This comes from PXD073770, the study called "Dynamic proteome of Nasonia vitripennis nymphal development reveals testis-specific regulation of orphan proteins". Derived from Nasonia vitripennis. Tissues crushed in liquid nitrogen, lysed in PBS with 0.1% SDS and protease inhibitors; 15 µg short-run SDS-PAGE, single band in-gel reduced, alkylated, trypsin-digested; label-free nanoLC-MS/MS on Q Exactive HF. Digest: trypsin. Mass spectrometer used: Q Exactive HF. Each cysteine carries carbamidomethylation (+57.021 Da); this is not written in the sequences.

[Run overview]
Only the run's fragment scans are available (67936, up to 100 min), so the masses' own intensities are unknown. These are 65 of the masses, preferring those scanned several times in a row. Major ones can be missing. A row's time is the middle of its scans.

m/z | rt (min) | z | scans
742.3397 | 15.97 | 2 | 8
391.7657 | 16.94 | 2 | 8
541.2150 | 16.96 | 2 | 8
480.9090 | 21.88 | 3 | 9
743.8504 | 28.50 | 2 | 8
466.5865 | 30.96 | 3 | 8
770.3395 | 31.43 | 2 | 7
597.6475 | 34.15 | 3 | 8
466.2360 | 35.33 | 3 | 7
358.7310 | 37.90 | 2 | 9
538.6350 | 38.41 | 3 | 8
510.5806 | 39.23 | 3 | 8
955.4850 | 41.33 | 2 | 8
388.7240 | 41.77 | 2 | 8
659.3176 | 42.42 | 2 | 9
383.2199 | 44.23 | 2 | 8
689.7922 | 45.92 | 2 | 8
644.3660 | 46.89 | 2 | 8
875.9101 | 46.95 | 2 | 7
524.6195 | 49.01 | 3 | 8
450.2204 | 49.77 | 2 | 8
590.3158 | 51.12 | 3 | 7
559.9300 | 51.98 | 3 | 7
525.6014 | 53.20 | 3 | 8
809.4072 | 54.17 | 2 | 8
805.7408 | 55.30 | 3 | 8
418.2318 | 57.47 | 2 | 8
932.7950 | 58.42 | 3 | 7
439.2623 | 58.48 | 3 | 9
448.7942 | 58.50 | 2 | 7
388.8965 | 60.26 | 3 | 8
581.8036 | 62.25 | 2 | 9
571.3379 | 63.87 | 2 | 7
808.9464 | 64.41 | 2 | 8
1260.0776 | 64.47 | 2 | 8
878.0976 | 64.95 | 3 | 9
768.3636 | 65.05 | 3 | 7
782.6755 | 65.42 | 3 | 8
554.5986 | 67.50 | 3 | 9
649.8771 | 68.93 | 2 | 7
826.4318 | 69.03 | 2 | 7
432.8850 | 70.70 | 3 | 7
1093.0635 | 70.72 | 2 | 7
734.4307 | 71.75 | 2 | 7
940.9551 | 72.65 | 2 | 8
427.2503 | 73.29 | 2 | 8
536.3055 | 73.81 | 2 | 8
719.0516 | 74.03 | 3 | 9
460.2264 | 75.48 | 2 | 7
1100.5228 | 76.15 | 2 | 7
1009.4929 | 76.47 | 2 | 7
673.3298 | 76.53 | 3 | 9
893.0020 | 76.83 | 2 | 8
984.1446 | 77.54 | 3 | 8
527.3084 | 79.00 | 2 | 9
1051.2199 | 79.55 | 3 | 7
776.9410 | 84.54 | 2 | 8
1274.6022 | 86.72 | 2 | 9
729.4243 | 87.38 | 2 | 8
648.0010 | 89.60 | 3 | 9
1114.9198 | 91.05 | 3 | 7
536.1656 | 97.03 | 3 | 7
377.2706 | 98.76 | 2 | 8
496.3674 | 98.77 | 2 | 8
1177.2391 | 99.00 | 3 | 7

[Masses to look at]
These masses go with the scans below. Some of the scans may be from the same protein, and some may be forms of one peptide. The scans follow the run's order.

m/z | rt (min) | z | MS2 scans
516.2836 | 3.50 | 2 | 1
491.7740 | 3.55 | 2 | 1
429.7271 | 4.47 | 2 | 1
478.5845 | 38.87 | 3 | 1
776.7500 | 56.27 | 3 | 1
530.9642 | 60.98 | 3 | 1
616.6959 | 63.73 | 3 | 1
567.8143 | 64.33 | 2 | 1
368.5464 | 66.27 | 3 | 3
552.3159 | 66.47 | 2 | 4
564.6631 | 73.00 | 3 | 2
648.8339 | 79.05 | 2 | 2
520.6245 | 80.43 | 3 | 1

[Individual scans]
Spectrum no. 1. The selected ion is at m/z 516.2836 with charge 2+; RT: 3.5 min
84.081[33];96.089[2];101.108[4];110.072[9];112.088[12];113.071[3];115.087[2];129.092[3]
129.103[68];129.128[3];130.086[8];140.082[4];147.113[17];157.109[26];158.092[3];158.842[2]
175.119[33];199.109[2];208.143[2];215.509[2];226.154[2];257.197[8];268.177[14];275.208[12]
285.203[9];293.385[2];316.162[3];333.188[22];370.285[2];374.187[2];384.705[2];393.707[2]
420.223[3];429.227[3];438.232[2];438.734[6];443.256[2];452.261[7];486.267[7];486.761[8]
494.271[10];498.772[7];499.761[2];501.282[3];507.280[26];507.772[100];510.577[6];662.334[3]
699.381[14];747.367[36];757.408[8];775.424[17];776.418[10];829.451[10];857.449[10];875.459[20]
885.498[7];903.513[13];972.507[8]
Assignments: 84.081 = K-NH3 immonium, 101.108 = K immonium, 112.088 = R-NH3 immonium, 157.109 = y1-H2O, 158.092 = y1-NH3, 175.119 = y1, 199.109 = int PT, 226.154 = int KP, 268.177 = b2-NH3, 285.203 = b2, 316.162 = y3-NH3, 333.188 = y3, 374.187 = y7++, 384.705 = b7-H2O++, 393.707 = b7++, 420.223 = b8-H2O++, 429.227 = b8++, 438.232 = y8++, 507.280 = p-H2O++, 507.772 = p-NH3++, 699.381 = b6, 747.367 = y7, 829.451 = a8, 857.449 = b8, 875.459 = y8
Hits:
  RKPTSESAR (0.98)
Source protein: Plectin/eS10 N-terminal domain-containing protein (100117021, A0A7M7LIT0)

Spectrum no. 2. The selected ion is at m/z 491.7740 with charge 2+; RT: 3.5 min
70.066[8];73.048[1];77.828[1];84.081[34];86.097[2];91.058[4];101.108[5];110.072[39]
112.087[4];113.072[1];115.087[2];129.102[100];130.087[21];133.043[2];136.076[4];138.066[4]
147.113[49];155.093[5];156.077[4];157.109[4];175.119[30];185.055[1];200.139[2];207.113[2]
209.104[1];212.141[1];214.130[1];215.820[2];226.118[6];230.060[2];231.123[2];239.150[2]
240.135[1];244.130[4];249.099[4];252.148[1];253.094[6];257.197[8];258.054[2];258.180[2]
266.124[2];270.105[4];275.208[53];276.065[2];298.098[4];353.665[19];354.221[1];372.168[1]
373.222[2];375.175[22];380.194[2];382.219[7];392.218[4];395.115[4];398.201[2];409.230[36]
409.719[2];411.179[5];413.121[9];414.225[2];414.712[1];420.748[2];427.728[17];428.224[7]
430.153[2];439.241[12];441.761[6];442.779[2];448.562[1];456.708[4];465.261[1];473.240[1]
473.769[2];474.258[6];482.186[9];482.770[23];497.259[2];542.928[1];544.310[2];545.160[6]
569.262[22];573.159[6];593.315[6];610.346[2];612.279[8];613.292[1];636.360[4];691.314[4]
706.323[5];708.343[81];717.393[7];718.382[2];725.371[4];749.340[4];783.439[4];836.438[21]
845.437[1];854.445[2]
Assignments: 70.066 = P immonium, 84.081 = K-NH3 immonium, 101.108 = K immonium, 112.087 = R-NH3 immonium, 129.102 = y1-H2O, 130.087 = y1-NH3, 147.113 = y1, 214.130 = b2, 226.118 = int GPA, 257.197 = y2-H2O, 258.180 = y2-NH3, 275.208 = y2, 380.194 = int PAGPG, 382.219 = b4, 398.201 = int PGDK, 409.719 = b9-H2O++, 439.241 = b5, 482.770 = p-H2O++, 544.310 = y5, 593.315 = b7, 691.314 = b8-NH3, 708.343 = b8, 836.438 = b9
Hits:
  RGPAGPGDKK (0.99)
Source protein: Plectin/eS10 N-terminal domain-containing protein (100117021, A0A7M7LIT0)

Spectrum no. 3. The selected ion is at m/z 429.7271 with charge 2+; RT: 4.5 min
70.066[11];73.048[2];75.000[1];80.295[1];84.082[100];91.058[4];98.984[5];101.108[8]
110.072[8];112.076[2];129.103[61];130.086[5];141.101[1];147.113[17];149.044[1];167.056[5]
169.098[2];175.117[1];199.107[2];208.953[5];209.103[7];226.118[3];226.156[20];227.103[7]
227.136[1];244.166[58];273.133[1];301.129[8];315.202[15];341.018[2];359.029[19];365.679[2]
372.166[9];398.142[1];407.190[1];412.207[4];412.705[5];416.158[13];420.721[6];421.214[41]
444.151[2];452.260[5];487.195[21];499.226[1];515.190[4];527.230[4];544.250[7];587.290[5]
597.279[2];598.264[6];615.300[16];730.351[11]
Assignments: 70.066 = P immonium, 84.082 = K-NH3 immonium, 101.108 = a1, 110.072 = H immonium, 129.103 = y1-H2O, 130.086 = y1-NH3, 141.101 = int AP-CO, 147.113 = y1, 169.098 = int AP, 209.103 = int HA, 226.118 = b2-H2O, 226.156 = y2-H2O, 227.103 = b2-NH3, 227.136 = y2-NH3, 244.166 = y2, 273.133 = int YH-CO, 301.129 = int YH, 315.202 = y3, 365.679 = y6++, 372.166 = int YHA, 407.190 = b3, 416.158 = int DYH, 420.721 = p-H2O++, 421.214 = p-NH3++, 452.260 = y4, 487.195 = int DYHA, 544.250 = b4, 597.279 = b5-H2O, 598.264 = b5-NH3, 730.351 = y6
Hits:
  KDYHAPK (0.99)
Source protein: Plectin/eS10 N-terminal domain-containing protein (100117021, A0A7M7LIT0)

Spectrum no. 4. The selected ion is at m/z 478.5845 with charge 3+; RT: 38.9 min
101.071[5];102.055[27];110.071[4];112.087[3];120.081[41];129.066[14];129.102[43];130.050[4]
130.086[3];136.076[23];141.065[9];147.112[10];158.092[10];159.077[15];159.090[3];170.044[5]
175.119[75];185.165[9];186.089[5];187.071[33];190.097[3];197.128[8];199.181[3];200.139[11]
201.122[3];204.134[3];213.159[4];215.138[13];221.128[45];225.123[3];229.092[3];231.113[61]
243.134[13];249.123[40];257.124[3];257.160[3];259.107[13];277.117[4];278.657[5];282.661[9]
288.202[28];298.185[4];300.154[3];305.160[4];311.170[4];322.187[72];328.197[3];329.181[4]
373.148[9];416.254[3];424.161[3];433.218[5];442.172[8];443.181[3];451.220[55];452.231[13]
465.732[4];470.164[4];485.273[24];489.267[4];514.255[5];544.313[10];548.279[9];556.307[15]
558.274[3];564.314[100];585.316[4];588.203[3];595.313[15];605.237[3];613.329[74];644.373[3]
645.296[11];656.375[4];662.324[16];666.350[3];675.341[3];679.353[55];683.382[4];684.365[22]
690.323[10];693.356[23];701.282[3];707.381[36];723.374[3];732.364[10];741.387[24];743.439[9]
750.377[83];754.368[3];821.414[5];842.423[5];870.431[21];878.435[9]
Assignments: 101.071 = int GA-CO, 102.055 = E immonium, 112.087 = R-NH3 immonium, 120.081 = F immonium, 129.066 = int GA, 158.092 = y1-NH3, 159.077 = int GE-CO, 175.119 = y1, 186.089 = int GAG, 187.071 = int GE, 200.139 = b2, 215.138 = int EL-CO, 225.123 = int EL-H2O, 243.134 = int EL, 249.123 = int EF-CO, 257.124 = int GAGA, 259.107 = int EF-H2O, 277.117 = int EF, 278.657 = b6++, 282.661 = y4++, 300.154 = int AEV, 305.160 = y2-NH3, 311.170 = b3-H2O, 322.187 = y2, 329.181 = b3, 433.218 = y3-H2O, 485.273 = b5, 556.307 = b6, 564.314 = y4, 595.313 = b7-H2O, 613.329 = b7, 656.375 = a8, 666.350 = b8-H2O, 675.341 = y5-H2O, 684.365 = b8, 693.356 = y5, 723.374 = b9-H2O, 732.364 = y6-H2O, 741.387 = b9, 750.377 = y6, 821.414 = y7, 870.431 = b10, 878.435 = y8
Hits:
  KAEVGAGAGELEFR (0.99)
Source protein: Plectin/eS10 N-terminal domain-containing protein (100117021, A0A7M7LIT0)

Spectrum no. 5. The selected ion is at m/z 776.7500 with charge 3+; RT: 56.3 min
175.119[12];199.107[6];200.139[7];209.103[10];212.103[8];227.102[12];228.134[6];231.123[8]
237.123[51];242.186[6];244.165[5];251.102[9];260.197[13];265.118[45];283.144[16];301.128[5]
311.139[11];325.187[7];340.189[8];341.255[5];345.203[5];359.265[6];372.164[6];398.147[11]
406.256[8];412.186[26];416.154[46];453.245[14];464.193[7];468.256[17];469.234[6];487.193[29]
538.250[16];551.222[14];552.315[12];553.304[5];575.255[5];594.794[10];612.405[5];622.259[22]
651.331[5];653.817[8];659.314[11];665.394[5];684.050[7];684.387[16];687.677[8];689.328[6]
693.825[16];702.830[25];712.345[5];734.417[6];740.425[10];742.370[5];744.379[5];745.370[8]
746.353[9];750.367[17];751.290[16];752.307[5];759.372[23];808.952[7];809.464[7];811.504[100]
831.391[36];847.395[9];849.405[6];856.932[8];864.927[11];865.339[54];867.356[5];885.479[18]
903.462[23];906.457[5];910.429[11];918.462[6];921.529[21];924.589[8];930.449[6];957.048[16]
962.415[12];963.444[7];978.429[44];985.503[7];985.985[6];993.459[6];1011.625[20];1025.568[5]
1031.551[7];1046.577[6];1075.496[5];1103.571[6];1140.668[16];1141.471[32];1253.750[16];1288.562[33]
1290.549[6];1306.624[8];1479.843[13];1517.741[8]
Assignments: 199.107 = int PE-CO, 200.139 = int NL-CO, 209.103 = int HA, 212.103 = int PN, 227.102 = int PE, 228.134 = int NL, 242.186 = y2-H2O, 244.165 = y4++, 251.102 = a2, 260.197 = y2, 301.128 = int YH, 325.187 = int IPN, 340.189 = int PEL, 341.255 = y3-H2O, 359.265 = y3, 372.164 = int YHA, 398.147 = b3-H2O, 406.256 = y7++, 416.154 = b3, 453.245 = int PNLQ, 487.193 = b4, 538.250 = b9++, 552.315 = int PNLQV, 594.794 = b10++, 659.314 = b11++, 665.394 = int PNLQVI, 684.050 = y18+++, 684.387 = y18+++ 13C, 693.825 = b12-H2O++, 702.830 = b12++, 712.345 = b6, 740.425 = y13++, 750.367 = b13-H2O++, 759.372 = b13++, 808.952 = y14++, 811.504 = y7, 831.391 = b7-H2O, 849.405 = b7, 864.927 = b15++, 921.529 = y16++, 924.589 = y8, 957.048 = y17++, 985.503 = b17++, 1011.625 = y9, 1025.568 = y18++, 1075.496 = b9, 1140.668 = y10, 1253.750 = y11, 1479.843 = y13, 1517.741 = b13
Hits:
  DYHAPKHPELESIPNLQVIK (0.99)
Source protein: Plectin/eS10 N-terminal domain-containing protein (100117021, A0A7M7LIT0)
Likely also present: TYFYLNEASCER, 2+, precursor 776.84. Ions: 175.119 = y1, 265.118 = b2, 412.186 = b3, 464.193 = y3, 551.222 = y4, 575.255 = b4, 622.259 = y5, 978.429 = y8, 1288.562 = y10

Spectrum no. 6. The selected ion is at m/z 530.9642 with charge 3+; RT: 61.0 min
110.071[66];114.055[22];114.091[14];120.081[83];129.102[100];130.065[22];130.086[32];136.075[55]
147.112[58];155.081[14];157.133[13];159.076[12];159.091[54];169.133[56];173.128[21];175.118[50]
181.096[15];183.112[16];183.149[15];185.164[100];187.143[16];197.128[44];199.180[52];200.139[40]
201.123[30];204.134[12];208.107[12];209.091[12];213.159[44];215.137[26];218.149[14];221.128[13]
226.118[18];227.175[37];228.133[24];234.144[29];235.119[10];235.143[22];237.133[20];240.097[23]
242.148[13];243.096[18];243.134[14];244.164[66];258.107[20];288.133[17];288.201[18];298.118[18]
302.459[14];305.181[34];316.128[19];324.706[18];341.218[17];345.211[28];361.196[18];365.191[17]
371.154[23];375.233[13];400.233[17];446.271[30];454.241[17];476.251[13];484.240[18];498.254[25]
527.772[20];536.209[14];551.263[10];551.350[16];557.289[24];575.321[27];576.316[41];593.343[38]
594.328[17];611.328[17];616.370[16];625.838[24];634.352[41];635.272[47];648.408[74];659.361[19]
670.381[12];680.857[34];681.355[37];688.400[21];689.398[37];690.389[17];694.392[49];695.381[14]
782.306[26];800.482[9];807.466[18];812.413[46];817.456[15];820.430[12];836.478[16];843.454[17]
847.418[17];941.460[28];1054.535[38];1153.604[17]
Assignments: 110.071 = H immonium, 159.091 = W immonium, 175.118 = y1, 185.164 = a2, 213.159 = b2, 341.218 = b3, 361.196 = y2, 365.191 = int NLH, 498.254 = y3, 527.772 = y8++, 625.838 = y10++, 680.857 = y11-H2O++, 681.355 = y11-NH3++, 812.413 = y6, 941.460 = y7, 1054.535 = y8, 1153.604 = y9
Hits:
  LVQPVLESNLHWR (0.99)
Source protein: Proteasome activator complex subunit 4 (A0A7M7J081)

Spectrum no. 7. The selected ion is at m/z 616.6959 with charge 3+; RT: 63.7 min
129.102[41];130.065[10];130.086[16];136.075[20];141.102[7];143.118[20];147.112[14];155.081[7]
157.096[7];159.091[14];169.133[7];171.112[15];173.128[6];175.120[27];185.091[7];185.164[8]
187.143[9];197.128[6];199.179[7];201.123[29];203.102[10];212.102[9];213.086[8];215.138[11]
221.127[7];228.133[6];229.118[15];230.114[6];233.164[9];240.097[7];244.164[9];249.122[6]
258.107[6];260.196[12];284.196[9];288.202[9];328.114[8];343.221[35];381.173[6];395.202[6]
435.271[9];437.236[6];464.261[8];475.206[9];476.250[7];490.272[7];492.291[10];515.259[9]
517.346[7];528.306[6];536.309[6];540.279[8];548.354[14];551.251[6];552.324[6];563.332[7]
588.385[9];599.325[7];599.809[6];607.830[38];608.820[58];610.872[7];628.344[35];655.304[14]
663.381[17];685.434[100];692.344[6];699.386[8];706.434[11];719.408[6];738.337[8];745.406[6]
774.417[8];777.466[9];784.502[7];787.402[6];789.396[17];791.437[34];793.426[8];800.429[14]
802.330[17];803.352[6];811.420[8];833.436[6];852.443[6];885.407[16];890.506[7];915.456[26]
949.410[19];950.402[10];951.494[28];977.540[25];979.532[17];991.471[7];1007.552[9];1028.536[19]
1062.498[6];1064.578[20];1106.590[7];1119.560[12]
Assignments: 136.075 = Y immonium, 175.120 = y1, 343.221 = y6++, 437.236 = int LPPE, 476.250 = b8++, 515.259 = b4, 517.346 = y4, 536.309 = int PPEIV, 588.385 = y5, 610.872 = y11++, 628.344 = b5, 685.434 = y6, 784.502 = y7, 951.494 = b8, 1064.578 = b9
Hits:
  TYLHLPPEIVPATLKR (0.98)
Source protein: Plectin/eS10 N-terminal domain-containing protein (100117021, A0A7M7LIT0)
Likely also present: TTIDTFYTIR, 2+, precursor 615.82. Ions: 203.102 = b2, 288.202 = y2, 699.386 = y5, 800.429 = y6, 915.456 = y7, 1028.536 = y8

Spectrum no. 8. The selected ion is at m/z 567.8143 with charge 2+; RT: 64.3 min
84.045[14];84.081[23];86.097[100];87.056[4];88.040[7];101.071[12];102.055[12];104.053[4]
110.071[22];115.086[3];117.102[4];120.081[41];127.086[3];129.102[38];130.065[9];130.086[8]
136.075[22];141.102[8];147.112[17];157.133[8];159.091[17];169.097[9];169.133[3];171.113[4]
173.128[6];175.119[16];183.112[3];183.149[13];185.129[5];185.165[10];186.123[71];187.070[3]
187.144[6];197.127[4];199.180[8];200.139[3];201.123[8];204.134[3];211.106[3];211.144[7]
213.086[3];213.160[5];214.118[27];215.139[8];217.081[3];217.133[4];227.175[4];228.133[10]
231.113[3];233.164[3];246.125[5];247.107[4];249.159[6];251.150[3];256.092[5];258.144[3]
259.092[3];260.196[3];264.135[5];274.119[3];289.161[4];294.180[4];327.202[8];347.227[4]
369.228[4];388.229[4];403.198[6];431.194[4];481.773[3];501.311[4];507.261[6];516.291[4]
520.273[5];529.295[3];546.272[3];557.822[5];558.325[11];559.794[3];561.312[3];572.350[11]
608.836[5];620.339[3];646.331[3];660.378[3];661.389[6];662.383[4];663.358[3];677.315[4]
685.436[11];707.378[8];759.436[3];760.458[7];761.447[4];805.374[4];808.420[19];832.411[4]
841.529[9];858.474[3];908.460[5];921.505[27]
Assignments: 84.081 = K-NH3 immonium, 86.097 = L/I immonium, 87.056 = a1, 129.102 = y1-H2O, 130.086 = y1-NH3, 147.112 = y1, 186.123 = a2, 214.118 = b2, 260.196 = y2, 327.202 = b3, 347.227 = y3, 507.261 = y4, 620.339 = y5, 707.378 = y6, 808.420 = y7, 921.505 = y8
Hits:
  NVLTSLCSLK (0.99)
Source protein: Proteasome activator complex subunit 4 (A0A7M7J081)

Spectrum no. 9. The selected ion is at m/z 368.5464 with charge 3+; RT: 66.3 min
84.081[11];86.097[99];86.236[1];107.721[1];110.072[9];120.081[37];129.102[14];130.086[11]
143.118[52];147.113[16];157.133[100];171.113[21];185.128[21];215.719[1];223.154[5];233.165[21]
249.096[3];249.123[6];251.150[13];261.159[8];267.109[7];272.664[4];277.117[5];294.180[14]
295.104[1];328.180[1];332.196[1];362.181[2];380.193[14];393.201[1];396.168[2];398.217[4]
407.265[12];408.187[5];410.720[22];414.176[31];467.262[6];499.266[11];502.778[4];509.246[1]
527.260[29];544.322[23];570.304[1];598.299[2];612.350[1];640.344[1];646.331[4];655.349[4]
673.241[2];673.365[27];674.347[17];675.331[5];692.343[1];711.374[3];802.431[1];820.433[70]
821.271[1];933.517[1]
Assignments: 84.081 = K-NH3 immonium, 86.097 = L/I immonium, 110.072 = H immonium, 120.081 = F immonium, 129.102 = y1-H2O, 130.086 = y1-NH3, 143.118 = a2, 147.113 = y1, 157.133 = int AI-CO, 171.113 = b2, 185.128 = int AI, 223.154 = int HL-CO, 233.165 = int IF-CO, 249.096 = int EH-H2O, 249.123 = int FE-CO, 251.150 = int HL, 261.159 = int IF, 267.109 = int EH, 272.664 = y4++, 277.117 = int FE, 294.180 = y2, 328.180 = y5-H2O++, 332.196 = int AIF, 362.181 = int EHL-H2O, 380.193 = int EHL, 396.168 = int FEH-H2O, 398.217 = int HLF, 407.265 = y3, 410.720 = y6++, 414.176 = int FEH, 467.262 = y7++, 502.778 = y8++, 527.260 = int IFEH, 544.322 = y4, 655.349 = y5-H2O, 673.365 = y5, 820.433 = y6, 933.517 = y7
Hits:
  VAIFEHLFK (0.99)
Source protein: Plectin/eS10 N-terminal domain-containing protein (100117021, A0A7M7LIT0)

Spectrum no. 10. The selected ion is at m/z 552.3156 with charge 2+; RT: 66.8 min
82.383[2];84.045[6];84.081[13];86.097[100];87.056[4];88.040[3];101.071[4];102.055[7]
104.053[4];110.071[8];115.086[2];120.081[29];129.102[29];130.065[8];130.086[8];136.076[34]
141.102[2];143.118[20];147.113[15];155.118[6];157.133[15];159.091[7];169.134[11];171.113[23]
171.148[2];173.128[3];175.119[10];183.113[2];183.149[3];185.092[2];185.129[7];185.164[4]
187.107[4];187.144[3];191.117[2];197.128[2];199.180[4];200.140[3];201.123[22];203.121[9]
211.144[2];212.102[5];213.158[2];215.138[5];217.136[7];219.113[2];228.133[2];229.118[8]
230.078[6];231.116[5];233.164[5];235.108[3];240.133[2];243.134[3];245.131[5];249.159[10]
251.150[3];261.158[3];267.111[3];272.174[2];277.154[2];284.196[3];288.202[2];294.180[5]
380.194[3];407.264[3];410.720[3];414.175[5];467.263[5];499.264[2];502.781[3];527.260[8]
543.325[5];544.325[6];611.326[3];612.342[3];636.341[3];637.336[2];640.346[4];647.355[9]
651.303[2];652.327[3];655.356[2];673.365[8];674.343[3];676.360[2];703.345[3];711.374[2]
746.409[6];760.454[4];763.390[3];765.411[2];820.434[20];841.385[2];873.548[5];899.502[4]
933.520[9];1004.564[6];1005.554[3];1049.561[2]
Same neutral mass as scan 9, in a different charge state and at about the same time. The peaks in common include scan 9's y3, y4, y5, y6, y6++, y7, y7++ and y8++.
Assignments: 84.045 = E-H2O immonium, 84.081 = K-NH3 immonium, 86.097 = L/I immonium, 102.055 = E immonium, 110.071 = H immonium, 120.081 = F immonium, 129.102 = y1-H2O, 130.086 = y1-NH3, 143.118 = a2, 147.113 = y1, 157.133 = int AI-CO, 171.113 = b2, 185.129 = int AI, 233.164 = int IF-CO, 251.150 = int HL, 261.158 = int IF, 277.154 = y2-NH3, 284.196 = b3, 294.180 = y2, 380.194 = int EHL, 407.264 = y3, 410.720 = y6++, 414.175 = int FEH, 467.263 = y7++, 502.781 = y8++, 527.260 = int IFEH, 544.325 = y4, 655.356 = y5-H2O, 673.365 = y5, 820.434 = y6, 933.520 = y7, 1004.564 = y8
Hits:
  VAIFEHLFK (0.99)
Source protein: Plectin/eS10 N-terminal domain-containing protein (100117021, A0A7M7LIT0)

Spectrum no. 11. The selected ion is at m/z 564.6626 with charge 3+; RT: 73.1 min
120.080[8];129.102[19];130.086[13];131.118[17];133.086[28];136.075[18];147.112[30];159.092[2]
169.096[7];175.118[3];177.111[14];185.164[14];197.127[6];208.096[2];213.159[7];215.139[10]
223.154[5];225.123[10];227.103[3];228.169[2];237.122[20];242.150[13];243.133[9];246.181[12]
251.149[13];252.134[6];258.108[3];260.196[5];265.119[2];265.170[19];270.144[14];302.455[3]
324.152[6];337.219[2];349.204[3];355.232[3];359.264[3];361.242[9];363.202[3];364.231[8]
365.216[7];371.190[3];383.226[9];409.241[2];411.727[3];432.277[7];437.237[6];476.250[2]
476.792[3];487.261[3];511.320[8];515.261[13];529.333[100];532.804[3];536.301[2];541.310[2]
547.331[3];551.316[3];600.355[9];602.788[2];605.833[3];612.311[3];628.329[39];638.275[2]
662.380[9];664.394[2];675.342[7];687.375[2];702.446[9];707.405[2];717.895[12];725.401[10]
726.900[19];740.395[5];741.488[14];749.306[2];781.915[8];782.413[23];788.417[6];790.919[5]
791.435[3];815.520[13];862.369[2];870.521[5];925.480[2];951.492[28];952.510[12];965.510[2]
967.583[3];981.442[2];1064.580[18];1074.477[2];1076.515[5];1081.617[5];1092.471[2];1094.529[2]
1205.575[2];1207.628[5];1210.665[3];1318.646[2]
Compared with scan 7, this peptide measures about 156.10 Da lighter. Recurring here: that scan's b4, b8, b8++ and b9. Shifted by that mass, divided by the ion's charge: that scan's y4 to 361.242 (y3 here), y5 to 432.277 (y4 here), y6 to 529.333 (y5 here), y6++ to 265.170 (y5++ here).
Assignments: 129.102 = y1-H2O, 130.086 = y1-NH3, 136.075 = Y immonium, 147.112 = y1, 237.122 = a2, 252.134 = int PAT-H2O, 260.196 = y2, 265.119 = b2, 265.170 = y5++, 270.144 = int PAT, 324.152 = int PPE, 361.242 = y3, 363.202 = b6++, 364.231 = int LHL, 383.226 = int PATL, 411.727 = b7++, 432.277 = y4, 437.237 = int LPPE, 476.250 = b8++, 511.320 = y5-H2O, 515.261 = b4, 529.333 = y5, 725.401 = b6, 741.488 = y7, 870.521 = y8, 951.492 = b8, 967.583 = y9, 1064.580 = b9
Hits:
  TYLHLPPEIVPATLK (0.98)
Source protein: Plectin/eS10 N-terminal domain-containing protein (100117021, A0A7M7LIT0)
Likely also present: IQELEEHIETLLVK, 3+, precursor 565.32. Ions: 242.150 = b2, 246.181 = y2, 359.264 = y3, 371.190 = b3, 815.520 = y7, 1081.617 = y9, 1210.665 = y10

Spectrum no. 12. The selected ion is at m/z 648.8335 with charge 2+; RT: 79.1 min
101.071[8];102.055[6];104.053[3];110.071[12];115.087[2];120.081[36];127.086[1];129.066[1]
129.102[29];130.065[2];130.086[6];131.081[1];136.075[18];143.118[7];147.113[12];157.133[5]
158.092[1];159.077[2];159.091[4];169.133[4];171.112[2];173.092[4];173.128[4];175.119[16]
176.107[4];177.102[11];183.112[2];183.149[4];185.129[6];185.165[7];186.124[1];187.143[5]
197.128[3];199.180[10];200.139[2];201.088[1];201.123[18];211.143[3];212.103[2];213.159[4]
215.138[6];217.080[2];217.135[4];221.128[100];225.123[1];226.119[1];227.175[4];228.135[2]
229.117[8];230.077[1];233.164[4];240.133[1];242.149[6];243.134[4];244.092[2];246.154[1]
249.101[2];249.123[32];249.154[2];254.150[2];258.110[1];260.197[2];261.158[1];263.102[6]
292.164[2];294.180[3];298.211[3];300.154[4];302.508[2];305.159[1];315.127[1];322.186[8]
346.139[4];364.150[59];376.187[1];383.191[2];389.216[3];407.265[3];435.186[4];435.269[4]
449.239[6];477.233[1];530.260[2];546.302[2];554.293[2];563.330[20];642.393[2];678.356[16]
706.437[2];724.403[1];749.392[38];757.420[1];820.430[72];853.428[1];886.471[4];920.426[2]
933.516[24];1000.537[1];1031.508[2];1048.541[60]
Assignments: 101.071 = Q immonium, 120.081 = F immonium, 157.133 = int IA-CO, 158.092 = y1-NH3, 175.119 = y1, 185.129 = int IA, 201.123 = int DI-CO, 221.128 = a2, 229.117 = int DI, 233.164 = int IF-CO, 242.149 = int QI, 244.092 = int DQ, 249.123 = b2, 258.110 = int AAD, 261.158 = int IF, 263.102 = int FD, 300.154 = int DIA, 305.159 = y2-NH3, 315.127 = int ADQ, 322.186 = y2, 346.139 = b3-H2O, 364.150 = b3, 376.187 = int FDI, 389.216 = int QIF, 435.269 = y3, 449.239 = a4, 477.233 = b4, 530.260 = b5-H2O, 546.302 = y4-NH3, 563.330 = y4, 678.356 = y5, 749.392 = y6, 820.430 = y7, 933.516 = y8, 1031.508 = y9-NH3, 1048.541 = y9
Hits:
  TFDIAADQIFR (0.99)
Source protein: Cytochrome b-c1 complex subunit 9 (100116708, A0A7M7QTG3)

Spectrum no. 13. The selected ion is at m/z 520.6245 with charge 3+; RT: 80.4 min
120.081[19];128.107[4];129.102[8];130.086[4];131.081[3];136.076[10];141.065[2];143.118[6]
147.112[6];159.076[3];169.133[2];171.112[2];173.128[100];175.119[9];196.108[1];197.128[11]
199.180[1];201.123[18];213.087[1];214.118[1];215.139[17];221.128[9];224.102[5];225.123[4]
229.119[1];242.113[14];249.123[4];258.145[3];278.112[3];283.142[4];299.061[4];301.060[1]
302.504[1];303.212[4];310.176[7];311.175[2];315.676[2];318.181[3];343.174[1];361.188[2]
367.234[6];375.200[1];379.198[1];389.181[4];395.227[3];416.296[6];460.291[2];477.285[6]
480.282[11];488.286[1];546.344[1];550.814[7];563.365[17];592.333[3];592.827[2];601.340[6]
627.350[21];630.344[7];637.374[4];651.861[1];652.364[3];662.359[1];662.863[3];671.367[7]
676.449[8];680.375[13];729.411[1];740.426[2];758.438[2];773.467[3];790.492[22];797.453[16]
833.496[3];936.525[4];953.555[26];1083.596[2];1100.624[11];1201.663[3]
Assignments: 120.081 = F immonium, 131.081 = int GT-CO, 136.076 = Y immonium, 141.065 = int GT-H2O, 143.118 = int LG-CO, 159.076 = int GT, 171.112 = int LG, 173.128 = a2, 175.119 = y1, 201.123 = b2, 221.128 = int TF-CO, 249.123 = int TF, 258.145 = b3, 278.112 = int YN, 303.212 = y2, 375.200 = int NIF, 416.296 = y3, 477.285 = y7++, 488.286 = int NIFL, 546.344 = y4-NH3, 550.814 = y8++, 563.365 = y4, 592.333 = y9-H2O++, 592.827 = y9-NH3++, 601.340 = y9++, 651.861 = y10++, 671.367 = y11-H2O++, 676.449 = y5, 680.375 = y11++, 773.467 = y6-NH3, 790.492 = y6, 936.525 = y7-NH3, 953.555 = y7, 1083.596 = y8-NH3, 1100.624 = y8, 1201.663 = y9
Hits:
  SLGTTFYNIFLKR (0.99)
Source protein: Cytochrome b-c1 complex subunit 9 (100116708, A0A7M7QTG3)

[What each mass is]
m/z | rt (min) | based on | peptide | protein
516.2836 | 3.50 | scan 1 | RKPTSESAR | Plectin/eS10 N-terminal domain-containing protein (A0A7M7LIT0)
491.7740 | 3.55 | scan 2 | RGPAGPGDKK | Plectin/eS10 N-terminal domain-containing protein (A0A7M7LIT0)
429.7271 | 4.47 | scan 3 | KDYHAPK | Plectin/eS10 N-terminal domain-containing protein (A0A7M7LIT0)
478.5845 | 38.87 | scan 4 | KAEVGAGAGELEFR | Plectin/eS10 N-terminal domain-containing protein (A0A7M7LIT0)
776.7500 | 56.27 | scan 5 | DYHAPKHPELESIPNLQVIK | Plectin/eS10 N-terminal domain-containing protein (A0A7M7LIT0)
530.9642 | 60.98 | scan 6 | LVQPVLESNLHWR | Proteasome activator complex subunit 4 (A0A7M7J081)
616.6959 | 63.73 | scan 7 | TYLHLPPEIVPATLKR | Plectin/eS10 N-terminal domain-containing protein (A0A7M7LIT0)
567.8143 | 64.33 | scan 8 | NVLTSLCSLK | Proteasome activator complex subunit 4 (A0A7M7J081)
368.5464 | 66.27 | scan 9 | VAIFEHLFK | Plectin/eS10 N-terminal domain-containing protein (A0A7M7LIT0)
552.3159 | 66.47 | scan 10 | VAIFEHLFK | Plectin/eS10 N-terminal domain-containing protein (A0A7M7LIT0)
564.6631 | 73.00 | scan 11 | TYLHLPPEIVPATLK | Plectin/eS10 N-terminal domain-containing protein (A0A7M7LIT0)
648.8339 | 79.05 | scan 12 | TFDIAADQIFR | Cytochrome b-c1 complex subunit 9 (A0A7M7QTG3)
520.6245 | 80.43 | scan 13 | SLGTTFYNIFLKR | Cytochrome b-c1 complex subunit 9 (A0A7M7QTG3)

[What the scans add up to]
- Scans 1, 2, 3, 4, 5, 7, 9, 10 and 11: 8 peptides of Plectin/eS10 N-terminal domain-containing protein (100117021, A0A7M7LIT0). These scans cover residues 9-17, 25-45, 79-102 and 125-147 of its 157 residues.
- Scans 6 and 8: 2 peptides of Proteasome activator complex subunit 4 (A0A7M7J081). These scans cover residues 739-748 and 1155-1167 of its 1829 residues.
- Scans 12 and 13: 2 peptides of Cytochrome b-c1 complex subunit 9 (100116708, A0A7M7QTG3). These scans cover residues 101-113 and 131-141 of its 158 residues.